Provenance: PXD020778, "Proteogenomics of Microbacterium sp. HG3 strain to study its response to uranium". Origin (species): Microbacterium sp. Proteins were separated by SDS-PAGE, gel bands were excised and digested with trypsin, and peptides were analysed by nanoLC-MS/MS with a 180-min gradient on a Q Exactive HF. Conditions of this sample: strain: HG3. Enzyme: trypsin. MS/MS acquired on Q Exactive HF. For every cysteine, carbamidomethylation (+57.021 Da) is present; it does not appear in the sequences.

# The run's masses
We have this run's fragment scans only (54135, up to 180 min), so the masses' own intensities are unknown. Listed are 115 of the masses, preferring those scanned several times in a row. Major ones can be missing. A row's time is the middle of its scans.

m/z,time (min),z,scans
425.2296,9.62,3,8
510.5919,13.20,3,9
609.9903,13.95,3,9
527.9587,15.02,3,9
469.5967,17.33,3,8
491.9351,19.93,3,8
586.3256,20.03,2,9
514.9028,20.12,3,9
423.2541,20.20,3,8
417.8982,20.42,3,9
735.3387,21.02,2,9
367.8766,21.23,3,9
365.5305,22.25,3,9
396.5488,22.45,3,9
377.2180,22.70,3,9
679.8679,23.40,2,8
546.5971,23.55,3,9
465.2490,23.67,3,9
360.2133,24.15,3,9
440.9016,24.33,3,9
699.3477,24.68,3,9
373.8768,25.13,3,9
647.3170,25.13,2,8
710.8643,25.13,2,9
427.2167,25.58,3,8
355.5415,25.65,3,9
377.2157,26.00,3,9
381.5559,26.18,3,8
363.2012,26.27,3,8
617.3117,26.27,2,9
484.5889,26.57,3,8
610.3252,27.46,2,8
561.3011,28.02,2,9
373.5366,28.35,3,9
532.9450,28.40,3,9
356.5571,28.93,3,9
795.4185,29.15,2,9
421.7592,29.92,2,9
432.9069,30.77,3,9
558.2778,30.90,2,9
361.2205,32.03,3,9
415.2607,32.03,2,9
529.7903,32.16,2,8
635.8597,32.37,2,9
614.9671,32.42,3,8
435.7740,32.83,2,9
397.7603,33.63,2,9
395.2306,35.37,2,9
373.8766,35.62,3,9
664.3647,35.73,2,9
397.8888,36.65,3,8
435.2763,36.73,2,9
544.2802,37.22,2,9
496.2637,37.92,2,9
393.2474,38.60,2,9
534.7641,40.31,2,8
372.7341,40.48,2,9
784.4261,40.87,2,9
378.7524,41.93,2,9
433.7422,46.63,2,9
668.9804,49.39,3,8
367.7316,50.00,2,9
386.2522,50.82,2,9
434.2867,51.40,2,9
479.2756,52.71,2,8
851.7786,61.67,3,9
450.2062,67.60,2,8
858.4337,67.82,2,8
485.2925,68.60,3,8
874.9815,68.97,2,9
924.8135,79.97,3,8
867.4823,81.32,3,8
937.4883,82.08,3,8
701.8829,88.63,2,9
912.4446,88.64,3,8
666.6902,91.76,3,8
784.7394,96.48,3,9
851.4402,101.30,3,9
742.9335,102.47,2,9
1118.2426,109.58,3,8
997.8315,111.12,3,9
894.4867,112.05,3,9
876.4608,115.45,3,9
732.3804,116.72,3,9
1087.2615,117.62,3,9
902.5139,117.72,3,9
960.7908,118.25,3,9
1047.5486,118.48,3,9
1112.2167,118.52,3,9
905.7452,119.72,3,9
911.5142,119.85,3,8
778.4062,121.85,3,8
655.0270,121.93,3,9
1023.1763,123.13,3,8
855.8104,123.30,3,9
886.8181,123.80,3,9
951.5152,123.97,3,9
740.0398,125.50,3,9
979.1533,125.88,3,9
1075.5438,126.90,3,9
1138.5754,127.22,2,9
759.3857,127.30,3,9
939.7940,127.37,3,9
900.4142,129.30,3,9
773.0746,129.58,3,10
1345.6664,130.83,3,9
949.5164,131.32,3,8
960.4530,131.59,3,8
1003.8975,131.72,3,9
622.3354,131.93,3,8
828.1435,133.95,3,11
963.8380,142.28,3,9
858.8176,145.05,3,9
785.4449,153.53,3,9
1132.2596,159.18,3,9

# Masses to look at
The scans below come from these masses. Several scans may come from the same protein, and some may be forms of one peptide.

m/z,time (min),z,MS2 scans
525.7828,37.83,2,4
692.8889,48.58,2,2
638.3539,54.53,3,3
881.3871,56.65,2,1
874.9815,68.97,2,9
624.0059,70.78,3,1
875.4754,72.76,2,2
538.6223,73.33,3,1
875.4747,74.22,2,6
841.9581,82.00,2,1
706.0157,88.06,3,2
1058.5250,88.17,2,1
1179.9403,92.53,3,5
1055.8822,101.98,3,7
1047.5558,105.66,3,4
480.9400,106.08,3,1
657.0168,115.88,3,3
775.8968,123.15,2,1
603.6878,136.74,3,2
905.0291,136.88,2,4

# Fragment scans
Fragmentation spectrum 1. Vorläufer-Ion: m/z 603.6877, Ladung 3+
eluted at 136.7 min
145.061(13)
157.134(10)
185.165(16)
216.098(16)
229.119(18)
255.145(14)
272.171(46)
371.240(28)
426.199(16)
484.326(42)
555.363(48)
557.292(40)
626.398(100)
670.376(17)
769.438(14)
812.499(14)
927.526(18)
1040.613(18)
Candidates:
- SGAIDLIVIDSVAALVPR (99%)
Fragment ions: b2 145.061 | b3 216.098 | int ID 229.119 | y2-NH3 255.145 | y2 272.171 | y3 371.240 | b5-H2O 426.199 | y4 484.326 | y5 555.363 | b6 557.292 | y6 626.398 | b7 670.376 | b8 769.438 | y8 812.499 | y9 927.526 | y10 1040.613

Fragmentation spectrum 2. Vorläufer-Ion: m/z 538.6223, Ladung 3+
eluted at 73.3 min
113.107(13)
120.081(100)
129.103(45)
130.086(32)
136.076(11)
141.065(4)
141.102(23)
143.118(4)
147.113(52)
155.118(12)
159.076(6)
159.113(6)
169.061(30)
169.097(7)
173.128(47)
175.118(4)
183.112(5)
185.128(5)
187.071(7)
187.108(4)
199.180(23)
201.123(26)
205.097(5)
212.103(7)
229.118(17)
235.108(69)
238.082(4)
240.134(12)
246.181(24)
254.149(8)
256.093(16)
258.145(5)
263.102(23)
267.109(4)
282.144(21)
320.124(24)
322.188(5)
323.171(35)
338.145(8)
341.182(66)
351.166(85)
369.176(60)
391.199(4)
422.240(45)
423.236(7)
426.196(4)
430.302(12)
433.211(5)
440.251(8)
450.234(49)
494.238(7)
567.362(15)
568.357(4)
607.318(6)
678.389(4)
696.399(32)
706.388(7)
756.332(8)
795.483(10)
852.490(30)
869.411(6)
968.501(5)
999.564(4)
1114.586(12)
Candidates:
- EGSLIDFGVEHAIVK (99%)
Fragment ions: immonium F 120.081 | y1-H2O 129.103 | y1-NH3 130.086 | y1 147.113 | a2 159.076 | b2-H2O 169.061 | b2 187.071 | int GSL-H2O 240.134 | y2 246.181 | b3-H2O 256.093 | int GSL 258.145 | int DFG 320.124 | int HAI 322.188 | int EHA 338.145 | b4-H2O 369.176 | y4 430.302 | int IDFG 433.211 | y5 567.362 | y6-H2O 678.389 | y6 696.399 | y7 795.483 | y8 852.490 | y9 999.564 | y10 1114.586

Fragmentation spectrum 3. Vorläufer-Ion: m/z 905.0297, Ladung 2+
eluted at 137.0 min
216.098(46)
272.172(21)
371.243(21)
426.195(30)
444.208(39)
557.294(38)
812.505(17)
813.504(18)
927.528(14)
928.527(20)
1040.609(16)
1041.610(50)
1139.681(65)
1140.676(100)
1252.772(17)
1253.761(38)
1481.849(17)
The same neutral mass as scan 1, in a different charge state and at about the same time. The peaks in common include scan 1's b3, b6, y2, y3, y8, y9 and y10.
Candidates:
- SGAIDLIVIDSVAALVPR (99%)
Fragment ions: b3 216.098 | y2 272.172 | y3 371.243 | b5-H2O 426.195 | b5 444.208 | b6 557.294 | y8 812.505 | y9 927.528 | y10 1040.609 | y11 1139.681 | y12 1252.772

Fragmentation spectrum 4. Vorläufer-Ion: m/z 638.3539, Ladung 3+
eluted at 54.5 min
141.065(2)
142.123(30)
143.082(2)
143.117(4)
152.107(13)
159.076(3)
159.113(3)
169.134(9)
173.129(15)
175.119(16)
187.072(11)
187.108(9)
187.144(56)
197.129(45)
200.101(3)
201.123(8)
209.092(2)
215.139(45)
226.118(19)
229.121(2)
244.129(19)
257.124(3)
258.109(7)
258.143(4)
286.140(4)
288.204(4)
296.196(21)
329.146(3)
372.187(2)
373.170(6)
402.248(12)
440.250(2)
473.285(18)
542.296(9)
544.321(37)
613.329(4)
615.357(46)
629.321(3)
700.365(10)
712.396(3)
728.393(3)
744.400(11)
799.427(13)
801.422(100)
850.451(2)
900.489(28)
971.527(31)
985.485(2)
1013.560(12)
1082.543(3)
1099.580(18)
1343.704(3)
Candidates:
- LTVSGIDKQAVGEAAANIR (99%)
Fragment ions: int AA 143.082 | int GE-CO 159.076 | int VS-CO 159.113 | int TV-CO 173.129 | y1 175.119 | int GE 187.072 | int VS 187.108 | a2 187.144 | b2-H2O 197.129 | int QA 200.101 | int TV 201.123 | b2 215.139 | int DK 244.129 | int AAN 257.124 | int GEA 258.109 | int SGI 258.143 | int GID 286.140 | y2 288.204 | b3-H2O 296.196 | int GEAA 329.146 | int DKQ 372.187 | int SGID 373.170 | y3 402.248 | b5-H2O 440.250 | y4 473.285 | y5 544.321 | y6 615.357 | y14^2 728.393 | y7 744.400 | y8 801.422 | y9 900.489 | y10 971.527 | b10 1013.560 | y11 1099.580

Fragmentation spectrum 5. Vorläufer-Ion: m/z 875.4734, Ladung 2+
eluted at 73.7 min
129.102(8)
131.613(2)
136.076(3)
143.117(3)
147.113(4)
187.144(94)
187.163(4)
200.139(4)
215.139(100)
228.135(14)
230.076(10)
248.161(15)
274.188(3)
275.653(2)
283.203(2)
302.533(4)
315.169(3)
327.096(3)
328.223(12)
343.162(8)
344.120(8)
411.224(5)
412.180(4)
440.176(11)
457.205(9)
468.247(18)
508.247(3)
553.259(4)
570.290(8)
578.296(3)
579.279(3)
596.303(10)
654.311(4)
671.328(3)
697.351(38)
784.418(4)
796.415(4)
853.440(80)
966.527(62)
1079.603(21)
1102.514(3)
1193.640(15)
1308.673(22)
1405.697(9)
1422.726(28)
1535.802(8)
Candidates:
- TLINN(+0.98)NIIGVTQGYTK (90%)
Fragment ions: y1-H2O 129.102 | immonium Y 136.076 | y1 147.113 | a2 187.144 | int IN-CO 200.139 | b2 215.139 | int IN 228.135 | int NN(+0.98) 230.076 | y2 248.161 | b3 328.223 | int INN(+0.98) 343.162 | int NN(+0.98)N 344.120 | y3 411.224 | int INN(+0.98)N 457.205 | y4 468.247 | y5-H2O 578.296 | y5-NH3 579.279 | y5 596.303 | b6-NH3 654.311 | b6 671.328 | y6 697.351 | b7 784.418 | y7 796.415 | y8 853.440 | y9 966.527 | y10 1079.603 | y11 1193.640 | y12 1308.673 | y13-NH3 1405.697 | y13 1422.726 | y14 1535.802

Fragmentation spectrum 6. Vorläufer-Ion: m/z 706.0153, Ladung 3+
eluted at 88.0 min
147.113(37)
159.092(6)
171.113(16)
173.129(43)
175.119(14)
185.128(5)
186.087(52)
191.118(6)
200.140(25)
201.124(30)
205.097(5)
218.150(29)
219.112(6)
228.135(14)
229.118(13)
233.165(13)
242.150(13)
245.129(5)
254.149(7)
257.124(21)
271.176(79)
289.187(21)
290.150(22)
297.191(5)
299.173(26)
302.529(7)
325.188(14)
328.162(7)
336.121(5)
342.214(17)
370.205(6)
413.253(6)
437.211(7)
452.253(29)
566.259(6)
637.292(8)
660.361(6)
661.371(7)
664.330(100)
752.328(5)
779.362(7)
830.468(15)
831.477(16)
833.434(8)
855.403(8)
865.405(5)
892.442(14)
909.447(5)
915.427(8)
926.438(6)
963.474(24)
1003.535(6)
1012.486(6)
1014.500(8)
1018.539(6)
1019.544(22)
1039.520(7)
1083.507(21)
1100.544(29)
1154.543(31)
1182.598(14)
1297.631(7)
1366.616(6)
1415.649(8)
Candidates:
- AGGIAAFIDAEHALDPDYAAK (99%)
Fragment ions: y1 147.113 | int GI 171.113 | int IA 185.128 | b3 186.087 | int AF-CO 191.118 | y2-H2O 200.140 | y2-NH3 201.124 | y2 218.150 | int AF 219.112 | int GGI 228.135 | int ID 229.118 | int GIA 242.150 | y3-H2O 271.176 | y3 289.187 | int AAF 290.150 | b4 299.173 | a5 342.214 | b5 370.205 | int HALD 437.211 | y4 452.253 | y6 664.330 | y7 779.362 | y16-NH3^2 865.405 | y8 892.442 | y17^2 909.447 | y9 963.474 | y20-NH3^2 1014.500 | y10-NH3 1083.507 | y10 1100.544 | y13 1415.649

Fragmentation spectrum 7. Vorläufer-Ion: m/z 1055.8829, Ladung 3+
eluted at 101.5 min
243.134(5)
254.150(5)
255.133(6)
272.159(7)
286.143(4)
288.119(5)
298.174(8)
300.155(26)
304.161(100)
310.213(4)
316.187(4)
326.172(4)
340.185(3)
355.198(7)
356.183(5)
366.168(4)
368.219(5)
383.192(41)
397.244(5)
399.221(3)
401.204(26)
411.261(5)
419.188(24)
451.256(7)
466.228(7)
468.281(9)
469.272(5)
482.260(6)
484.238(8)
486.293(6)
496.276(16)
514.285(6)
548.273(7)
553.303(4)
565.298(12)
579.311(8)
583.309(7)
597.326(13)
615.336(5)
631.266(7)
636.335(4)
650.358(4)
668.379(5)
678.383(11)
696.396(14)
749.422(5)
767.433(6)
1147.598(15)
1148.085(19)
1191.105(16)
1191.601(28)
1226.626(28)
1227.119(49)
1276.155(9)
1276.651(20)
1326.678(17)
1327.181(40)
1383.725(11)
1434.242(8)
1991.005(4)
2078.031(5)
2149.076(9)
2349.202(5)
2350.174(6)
Candidates:
- GELTLTVASPIEVAVEENQVLVSRPDDER (90%)
Fragment ions: int EL 243.134 | a3 272.159 | int SPI 298.174 | b3 300.155 | y2 304.161 | int TLT 316.187 | int PIE 340.185 | int VASP 355.198 | b4-H2O 383.192 | int EVAV 399.221 | b4 401.204 | y3 419.188 | a5 486.293 | b5-H2O 496.276 | b5 514.285 | b6-H2O 597.326 | b6 615.336 | y5 631.266 | b7-H2O 696.396 | b8-H2O 767.433 | y21^2 1191.105 | y21^2 13C 1191.601 | y22^2 1226.626 | y22^2 13C 1227.119 | y23^2 1276.155 | y23^2 13C 1276.651 | y24^2 1326.678 | y24^2 13C 1327.181

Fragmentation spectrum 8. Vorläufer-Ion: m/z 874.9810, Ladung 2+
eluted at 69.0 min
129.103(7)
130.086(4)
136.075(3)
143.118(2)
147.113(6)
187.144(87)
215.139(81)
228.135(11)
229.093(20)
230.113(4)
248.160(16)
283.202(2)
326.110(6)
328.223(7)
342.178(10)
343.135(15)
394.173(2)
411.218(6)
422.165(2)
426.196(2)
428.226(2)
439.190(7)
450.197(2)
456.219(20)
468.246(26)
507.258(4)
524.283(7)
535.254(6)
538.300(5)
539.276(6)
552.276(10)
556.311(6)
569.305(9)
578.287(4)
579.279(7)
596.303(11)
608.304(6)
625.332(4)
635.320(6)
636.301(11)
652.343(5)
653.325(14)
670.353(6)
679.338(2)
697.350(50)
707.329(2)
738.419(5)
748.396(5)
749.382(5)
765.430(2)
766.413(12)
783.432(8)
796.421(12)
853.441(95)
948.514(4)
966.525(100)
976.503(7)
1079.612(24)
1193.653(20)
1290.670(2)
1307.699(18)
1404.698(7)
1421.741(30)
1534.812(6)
Compared with scan 5, this peptide measures about 0.98 Da lighter. The peaks in common include scan 5's y4, y5, y6, y7, y8, y9, y10 and y11. Shifted by that mass: scan 5's b6 to 670.353, b7 to 783.432, y12 to 1307.699, y13 to 1421.741, y14 to 1534.812.
Candidates:
- TLINNNIIGVTQGYTK (99%)
Fragment ions: y1-H2O 129.103 | y1-NH3 130.086 | immonium Y 136.075 | y1 147.113 | a2 187.144 | b2 215.139 | int IN 228.135 | int NN 229.093 | int TQ 230.113 | y2 248.160 | b3 328.223 | int INN 342.178 | int NNN 343.135 | int TQGY 450.197 | int INNN 456.219 | y4 468.246 | b5-H2O 538.300 | b5 556.311 | y5-H2O 578.287 | y5-NH3 579.279 | y5 596.303 | b6-H2O 652.343 | b6-NH3 653.325 | b6 670.353 | y6-H2O 679.338 | y6 697.350 | b7-H2O 765.430 | b7-NH3 766.413 | b7 783.432 | y7 796.421 | y8 853.441 | y9-H2O 948.514 | y9 966.525 | y10 1079.612 | y11 1193.653 | y12-NH3 1290.670 | y12 1307.699 | y13-NH3 1404.698 | y13 1421.741 | y14 1534.812

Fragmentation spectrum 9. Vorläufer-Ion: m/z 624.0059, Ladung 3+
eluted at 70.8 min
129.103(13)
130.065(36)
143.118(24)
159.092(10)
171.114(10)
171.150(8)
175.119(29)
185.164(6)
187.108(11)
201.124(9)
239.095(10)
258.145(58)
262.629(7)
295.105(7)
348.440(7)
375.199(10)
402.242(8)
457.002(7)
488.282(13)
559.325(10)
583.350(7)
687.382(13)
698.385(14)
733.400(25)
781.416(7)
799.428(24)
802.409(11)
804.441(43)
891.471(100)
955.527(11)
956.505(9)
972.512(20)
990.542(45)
Candidates:
- ARELLDTVGLDQALAER (99%)
Fragment ions: int GL-CO 143.118 | int GL 171.114 | y1 175.119 | int TV 201.124 | y3 375.199 | y4 488.282 | y5 559.325 | b5 583.350 | y6 687.382 | b6 698.385 | b7-H2O 781.416 | b7 799.428 | y7 802.409 | y16-NH3^2 891.471 | b9 955.527 | y9 972.512
Further peaks fit a co-eluting peptide: SGIVSASMLGLGR, charge 2, m/z 624.34; its peaks: b3 258.145 | y7 733.400 | y8 804.441 | y10 990.542

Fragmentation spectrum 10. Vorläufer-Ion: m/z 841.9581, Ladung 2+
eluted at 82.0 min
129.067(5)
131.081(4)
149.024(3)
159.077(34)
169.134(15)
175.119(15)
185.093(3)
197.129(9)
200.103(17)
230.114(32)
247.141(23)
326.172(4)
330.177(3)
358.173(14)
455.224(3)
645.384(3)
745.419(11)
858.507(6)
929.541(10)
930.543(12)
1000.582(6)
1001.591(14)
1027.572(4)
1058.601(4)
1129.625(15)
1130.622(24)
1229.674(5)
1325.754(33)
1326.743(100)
Candidates:
- TGAQPVEAALTQIVER (99%)
Fragment ions: int GA 129.067 | a2 131.081 | b2 159.077 | int PV-CO 169.134 | y1 175.119 | int PV 197.129 | int AQ 200.103 | b3 230.114 | int PVE 326.172 | a4 330.177 | b4 358.173 | b5 455.224 | y6 745.419 | y7 858.507 | y8 929.541 | y8 13C 930.543 | y9 1000.582 | y10 1129.625 | y12 1325.754

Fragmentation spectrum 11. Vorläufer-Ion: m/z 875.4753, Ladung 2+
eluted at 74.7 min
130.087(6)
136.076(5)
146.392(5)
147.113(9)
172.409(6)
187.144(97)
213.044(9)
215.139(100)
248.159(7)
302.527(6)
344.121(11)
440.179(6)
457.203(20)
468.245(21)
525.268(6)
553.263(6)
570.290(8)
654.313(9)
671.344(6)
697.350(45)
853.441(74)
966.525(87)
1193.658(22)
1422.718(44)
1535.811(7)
The same precursor as scan 5. A modification may sit on another residue here, which would move the fragments between the two sites. The peaks in common include scan 5's y2, y4, y6, y8, y9, y11, y13 and y14.
Candidates:
- TLIN(+0.98)NNIIGVTQGYTK (70%)
- TLINN(+0.98)NIIGVTQGYTK (30%)
Fragment ions, assuming the first: y1-NH3 130.087 | immonium Y 136.076 | y1 147.113 | a2 187.144 | b2 215.139 | y2 248.159 | int N(+0.98)NN 344.121 | int IN(+0.98)NN 457.203 | y4 468.245 | b6-NH3 654.313 | b6 671.344 | y6 697.350 | y8 853.441 | y9 966.525 | y11 1193.658 | y13 1422.718 | y14 1535.811

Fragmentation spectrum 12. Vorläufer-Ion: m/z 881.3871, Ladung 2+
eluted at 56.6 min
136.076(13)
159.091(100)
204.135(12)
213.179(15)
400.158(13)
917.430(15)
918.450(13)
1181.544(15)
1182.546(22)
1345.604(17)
Candidates:
- SGSWYTYDGDQLGQGK (60%)
Fragment ions: immonium Y 136.076 | immonium W 159.091 | y2 204.135 | b4-H2O 400.158 | y9 917.430 | y11 1181.544

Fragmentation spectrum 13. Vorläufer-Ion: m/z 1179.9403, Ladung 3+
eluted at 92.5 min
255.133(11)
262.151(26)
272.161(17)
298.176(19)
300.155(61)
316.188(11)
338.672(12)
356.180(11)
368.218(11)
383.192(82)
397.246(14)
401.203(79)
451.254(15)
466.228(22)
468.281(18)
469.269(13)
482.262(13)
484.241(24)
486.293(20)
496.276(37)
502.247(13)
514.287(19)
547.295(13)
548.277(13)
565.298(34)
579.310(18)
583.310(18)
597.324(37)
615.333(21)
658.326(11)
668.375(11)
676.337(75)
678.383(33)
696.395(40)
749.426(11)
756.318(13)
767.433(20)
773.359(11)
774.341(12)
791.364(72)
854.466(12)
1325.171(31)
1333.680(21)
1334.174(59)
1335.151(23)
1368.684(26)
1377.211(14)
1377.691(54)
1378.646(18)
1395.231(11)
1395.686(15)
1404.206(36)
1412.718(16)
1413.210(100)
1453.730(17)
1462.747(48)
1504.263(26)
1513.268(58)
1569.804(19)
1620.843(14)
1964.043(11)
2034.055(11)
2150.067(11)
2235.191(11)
Against scan 7, the neutral mass is about 372.17 Da heavier. Shared peaks include scan 7's b3, b4, b5 and b6. Moved by the same mass, divided by the ion's charge: scan 7's y2 to 676.337 (y5 here), y3 to 791.364 (y6 here), y22^2 to 1412.718 (y25^2 here).
Candidates:
- GELTLTVASPIEVAVEENQVLVSRPDDERESR (90%)
Fragment ions: y2 262.151 | a3 272.161 | int SPI 298.176 | b3 300.155 | int TLT 316.188 | y5^2 338.672 | b4-H2O 383.192 | b4 401.203 | a5 486.293 | b5-H2O 496.276 | b5 514.287 | y4 547.295 | b6-H2O 597.324 | b6 615.333 | y5-H2O 658.326 | y5 676.337 | b7-H2O 696.395 | b8-H2O 767.433 | y6-H2O 773.359 | y6-NH3 774.341 | y6 791.364 | b9-H2O 854.466 | y23-NH3^2 1325.171 | y23^2 1333.680 | y23^2 13C 1334.174 | y24-NH3^2 1368.684 | y25-NH3^2 1404.206 | y25^2 1412.718 | y26-NH3^2 1453.730 | y27-NH3^2 1504.263

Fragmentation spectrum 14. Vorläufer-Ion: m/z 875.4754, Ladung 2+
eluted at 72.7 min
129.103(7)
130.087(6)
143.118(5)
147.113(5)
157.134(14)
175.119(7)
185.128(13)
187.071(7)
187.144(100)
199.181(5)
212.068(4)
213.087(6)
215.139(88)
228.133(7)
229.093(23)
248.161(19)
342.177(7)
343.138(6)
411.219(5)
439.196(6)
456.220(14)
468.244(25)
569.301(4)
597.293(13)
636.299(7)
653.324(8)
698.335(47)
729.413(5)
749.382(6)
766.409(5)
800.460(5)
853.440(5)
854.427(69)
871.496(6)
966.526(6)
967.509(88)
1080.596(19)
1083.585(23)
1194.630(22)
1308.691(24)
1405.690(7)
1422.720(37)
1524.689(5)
Same precursor as scan 5. A modification may sit on another residue here, which would move the fragments between the two sites. Shared peaks include that scan's b2, y1, y2, y3, y4, y12 and y13.
Candidates:
- TLINNNIIGVTQ(+0.98)GYTK (99%)
Fragment ions: y1-H2O 129.103 | y1-NH3 130.087 | y1 147.113 | int Q(+0.98)G 187.071 | a2 187.144 | b2 215.139 | int IN 228.133 | int NN 229.093 | y2 248.161 | int INN 342.177 | int NNN 343.138 | y3 411.219 | int INNN 456.220 | y4 468.244 | y5 597.293 | b6-NH3 653.324 | y6 698.335 | b7-NH3 766.409 | y8 854.427 | y9 967.509 | y10 1080.596 | y11 1194.630 | y12 1308.691 | y13-NH3 1405.690 | y13 1422.720

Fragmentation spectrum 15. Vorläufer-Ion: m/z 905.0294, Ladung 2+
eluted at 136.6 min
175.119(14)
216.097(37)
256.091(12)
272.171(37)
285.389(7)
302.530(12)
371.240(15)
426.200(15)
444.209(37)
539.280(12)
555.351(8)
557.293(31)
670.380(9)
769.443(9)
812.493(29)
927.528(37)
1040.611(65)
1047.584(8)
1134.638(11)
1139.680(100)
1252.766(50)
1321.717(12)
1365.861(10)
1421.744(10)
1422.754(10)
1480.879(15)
The same precursor as scan 3 and at about the same time. Shared peaks include that scan's b6, y2, y3, y8, y9, y10, y11 and y12.
Candidates:
- SGAIDLIVIDSVAALVPR (99%)
Fragment ions: y1 175.119 | b3 216.097 | y2 272.171 | y3 371.240 | b5-H2O 426.200 | b5 444.209 | b6-H2O 539.280 | y5 555.351 | b6 557.293 | b7 670.380 | b8 769.443 | y8 812.493 | y9 927.528 | y10 1040.611 | y11 1139.680 | y12 1252.766 | y13 1365.861 | y14 1480.879

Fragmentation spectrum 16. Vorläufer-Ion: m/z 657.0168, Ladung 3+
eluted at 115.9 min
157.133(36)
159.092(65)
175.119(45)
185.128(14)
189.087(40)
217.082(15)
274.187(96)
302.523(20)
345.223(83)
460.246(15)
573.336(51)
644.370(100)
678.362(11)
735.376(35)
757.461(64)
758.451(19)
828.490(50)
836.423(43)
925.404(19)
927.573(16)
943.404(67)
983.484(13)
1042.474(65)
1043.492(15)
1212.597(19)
Candidates:
- EGADRLADDVVAIALDGLR (70%)
- EGADRLADDVVALALDGLR (30%)
Fragment ions, assuming the first: int LA-CO 157.133 | y1 175.119 | int LA 185.128 | y3 345.223 | y4 460.246 | y5 573.336 | y6 644.370 | y7 757.461 | y8 828.490 | b9-H2O 925.404 | y9 927.573 | b9 943.404 | b10 1042.474 | b12 1212.597

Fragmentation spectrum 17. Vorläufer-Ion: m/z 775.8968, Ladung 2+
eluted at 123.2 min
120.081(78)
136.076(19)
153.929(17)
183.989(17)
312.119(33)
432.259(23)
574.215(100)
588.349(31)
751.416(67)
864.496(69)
Candidates:
- (-17.03)-QAEFDILYGVGISR (90%)
Fragment ions: immonium F 120.081 | immonium Y 136.076 | b3 312.119 | y4 432.259 | b5 574.215 | y6 588.349 | y7 751.416 | y8 864.496

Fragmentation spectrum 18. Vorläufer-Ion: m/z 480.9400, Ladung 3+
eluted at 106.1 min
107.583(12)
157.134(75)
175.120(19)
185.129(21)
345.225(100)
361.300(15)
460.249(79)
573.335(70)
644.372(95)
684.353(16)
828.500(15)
Candidates:
- LADDVVAIALDGLR (70%)
- LADDVVALALDGLR (30%)
Fragment ions, assuming the first: a2 157.134 | y1 175.120 | b2 185.129 | y3 345.225 | y4 460.249 | y5 573.335 | y6 644.372 | b7 684.353 | y8 828.500

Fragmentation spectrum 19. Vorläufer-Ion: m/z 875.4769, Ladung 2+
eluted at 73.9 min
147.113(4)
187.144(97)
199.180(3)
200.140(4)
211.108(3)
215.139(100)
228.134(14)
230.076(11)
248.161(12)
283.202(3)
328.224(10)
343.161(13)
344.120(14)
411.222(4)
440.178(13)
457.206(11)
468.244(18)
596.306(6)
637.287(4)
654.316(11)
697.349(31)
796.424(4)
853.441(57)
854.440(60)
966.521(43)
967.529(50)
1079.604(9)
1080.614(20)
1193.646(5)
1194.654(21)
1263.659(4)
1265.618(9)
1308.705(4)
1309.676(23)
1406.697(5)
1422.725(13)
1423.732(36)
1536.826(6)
Candidates:
- TLIN(+0.98)NNIIGVTQGYTK (45%)
- TLINNN(+0.98)IIGVTQGYTK (30%)
- TLINN(+0.98)NIIGVTQGYTK (25%)
Fragment ions, assuming the first: y1 147.113 | a2 187.144 | int NI-CO 200.140 | b2 215.139 | int NI 228.134 | int N(+0.98)N 230.076 | y2 248.161 | b3 328.224 | int IN(+0.98)N 343.161 | int N(+0.98)NN 344.120 | y3 411.222 | int IN(+0.98)NN 457.206 | y4 468.244 | y5 596.306 | b6-NH3 654.316 | y6 697.349 | y7 796.424 | y8 853.441 | y8 13C 854.440 | y9 966.521 | y9 13C 967.529 | y10 1079.604 | y11 1193.646 | y13 1422.725

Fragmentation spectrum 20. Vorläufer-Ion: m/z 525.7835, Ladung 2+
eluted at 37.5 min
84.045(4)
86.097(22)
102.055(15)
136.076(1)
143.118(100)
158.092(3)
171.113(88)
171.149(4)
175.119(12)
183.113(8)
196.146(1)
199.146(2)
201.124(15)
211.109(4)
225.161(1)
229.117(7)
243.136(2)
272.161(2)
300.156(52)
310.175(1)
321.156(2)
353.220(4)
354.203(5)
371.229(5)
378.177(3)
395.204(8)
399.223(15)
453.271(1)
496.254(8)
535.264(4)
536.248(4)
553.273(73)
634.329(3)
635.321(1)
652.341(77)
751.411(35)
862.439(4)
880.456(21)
Candidates:
- GLEVVGTGYR (99%)
Fragment ions: immonium E-H2O 84.045 | immonium L/I 86.097 | immonium E 102.055 | immonium Y 136.076 | a2 143.118 | y1-NH3 158.092 | b2 171.113 | int VV-CO 171.149 | y1 175.119 | int VV 199.146 | int EV-CO 201.124 | int EV-H2O 211.109 | int EV 229.117 | int LE 243.136 | a3 272.161 | b3 300.156 | y2-NH3 321.156 | a4 371.229 | y3-NH3 378.177 | y3 395.204 | b4 399.223 | y4 496.254 | y5-H2O 535.264 | y5-NH3 536.248 | y5 553.273 | y6-H2O 634.329 | y6-NH3 635.321 | y6 652.341 | y7 751.411 | y8-H2O 862.439 | y8 880.456

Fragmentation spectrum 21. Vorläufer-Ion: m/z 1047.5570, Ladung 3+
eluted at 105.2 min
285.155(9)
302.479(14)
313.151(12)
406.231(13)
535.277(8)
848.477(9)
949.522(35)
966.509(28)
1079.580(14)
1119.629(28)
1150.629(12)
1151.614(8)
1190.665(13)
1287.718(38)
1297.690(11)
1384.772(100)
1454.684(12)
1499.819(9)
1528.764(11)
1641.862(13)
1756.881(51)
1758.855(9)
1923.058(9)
Candidates:
- GSSVEFALGFSHPVLIDPPAGITLTVEGTTK (90%)
Fragment ions: b4-H2O 313.151 | y4 406.231 | y5 535.277 | y8 848.477 | y9 949.522 | y11 1119.629 | y12 1190.665 | y13 1287.718 | y14 1384.772 | b16 1641.862 | b17 1756.881

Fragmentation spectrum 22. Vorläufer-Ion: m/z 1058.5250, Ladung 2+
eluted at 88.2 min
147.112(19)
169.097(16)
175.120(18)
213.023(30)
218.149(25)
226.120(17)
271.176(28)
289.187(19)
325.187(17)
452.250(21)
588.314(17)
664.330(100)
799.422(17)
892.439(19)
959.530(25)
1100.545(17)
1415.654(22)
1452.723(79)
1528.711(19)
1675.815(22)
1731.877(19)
Same neutral mass as scan 6, in a different charge state and at about the same time. Shared peaks include scan 6's y1, y2, y3, y4, y6, y8, y10 and y13.
Candidates:
- AGGIAAFIDAEHALDPDYAAK (99%)
Fragment ions: y1 147.112 | y2 218.149 | y3-H2O 271.176 | y3 289.187 | y4 452.250 | b7 588.314 | y6 664.330 | y8 892.439 | y10 1100.545 | y13 1415.654 | b15 1452.723 | y14 1528.711 | y15 1675.815

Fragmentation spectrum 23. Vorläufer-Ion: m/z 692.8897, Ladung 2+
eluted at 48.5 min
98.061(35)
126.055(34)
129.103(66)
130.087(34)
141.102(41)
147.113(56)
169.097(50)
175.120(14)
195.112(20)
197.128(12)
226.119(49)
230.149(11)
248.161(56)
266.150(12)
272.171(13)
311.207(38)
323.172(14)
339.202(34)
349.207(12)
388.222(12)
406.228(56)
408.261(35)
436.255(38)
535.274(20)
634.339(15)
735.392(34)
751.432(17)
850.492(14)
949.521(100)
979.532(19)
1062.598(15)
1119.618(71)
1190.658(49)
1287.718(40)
Against scan 21, this peptide measures about 1755.88 Da lighter. Recurring here: scan 21's y4, y5, y9, y11, y12 and y13.
Candidates:
- PPAGITLTVEGTTK (99%)
Fragment ions: y1-H2O 129.103 | y1-NH3 130.087 | int PA-CO 141.102 | y1 147.113 | int PA 169.097 | b2 195.112 | int PAG 226.119 | y2-H2O 230.149 | y2 248.161 | b3 266.150 | b4 323.172 | int PAGI 339.202 | y3 349.207 | y4-H2O 388.222 | y4 406.228 | a5 408.261 | b5 436.255 | y5 535.274 | y6 634.339 | y7 735.392 | b8 751.432 | b9 850.492 | y9 949.521 | b10 979.532 | y10 1062.598 | y11 1119.618 | y12 1190.658 | y13 1287.718

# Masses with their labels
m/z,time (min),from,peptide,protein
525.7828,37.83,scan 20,GLEVVGTGYR,rplF
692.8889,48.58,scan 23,PPAGITLTVEGTTK,rplF
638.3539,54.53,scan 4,LTVSGIDKQAVGEAAANIR,rplF
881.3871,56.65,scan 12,SGSWYTYDGDQLGQGK (uncertain),"recA, if the peptide is right"
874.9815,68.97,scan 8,TLINNNIIGVTQGYTK,rplF
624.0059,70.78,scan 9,ARELLDTVGLDQALAER,-
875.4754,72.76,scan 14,TLINNNIIGVTQ(+0.98)GYTK,rplF
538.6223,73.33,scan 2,EGSLIDFGVEHAIVK,recA
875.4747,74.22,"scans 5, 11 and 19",TLINN(+0.98)NIIGVTQGYTK,rplF
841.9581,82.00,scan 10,TGAQPVEAALTQIVER,-
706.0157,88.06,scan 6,AGGIAAFIDAEHALDPDYAAK,recA
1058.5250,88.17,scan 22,AGGIAAFIDAEHALDPDYAAK,recA
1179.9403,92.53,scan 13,GELTLTVASPIEVAVEENQVLVSRPDDERESR,rplF
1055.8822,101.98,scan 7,GELTLTVASPIEVAVEENQVLVSRPDDER,rplF
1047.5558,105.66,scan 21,GSSVEFALGFSHPVLIDPPAGITLTVEGTTK,rplF
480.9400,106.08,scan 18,LADDVVAIALDGLR (I or L uncertain),TetR/AcrR family transcriptional regulator (A0AAJ6APZ6)
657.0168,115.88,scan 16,EGADRLADDVVAIALDGLR (I or L uncertain),TetR/AcrR family transcriptional regulator (A0AAJ6APZ6)
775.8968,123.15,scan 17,(-17.03)-QAEFDILYGVGISR,recA
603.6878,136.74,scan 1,SGAIDLIVIDSVAALVPR,recA
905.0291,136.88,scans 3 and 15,SGAIDLIVIDSVAALVPR,recA

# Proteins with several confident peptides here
- Scans 1, 2, 3, 6, 15, 17 and 22: 4 peptides of Recombinase RecA (recA, A0ACD4B200, Microbacterium maritypicum). These scans cover residues 87-107, 136-153 and 258-286 of its 349 residues. Scan 12 may belong here too.
- Scans 4, 5, 7, 8, 11, 13, 14, 19, 20, 21 and 23: 7 peptides of Large ribosomal subunit protein uL6 (rplF, A0AAJ5V9Y4, Microbacterium maritypicum). These scans cover residues 31-62, 70-95 and 100-149 of its 178 residues.
- Scans 16 and 18: 2 peptides of TetR/AcrR family transcriptional regulator (PWF71_05095, A0AAJ6APZ6, Microbacterium maritypicum). These scans cover residues 185-203 of its 213 residues.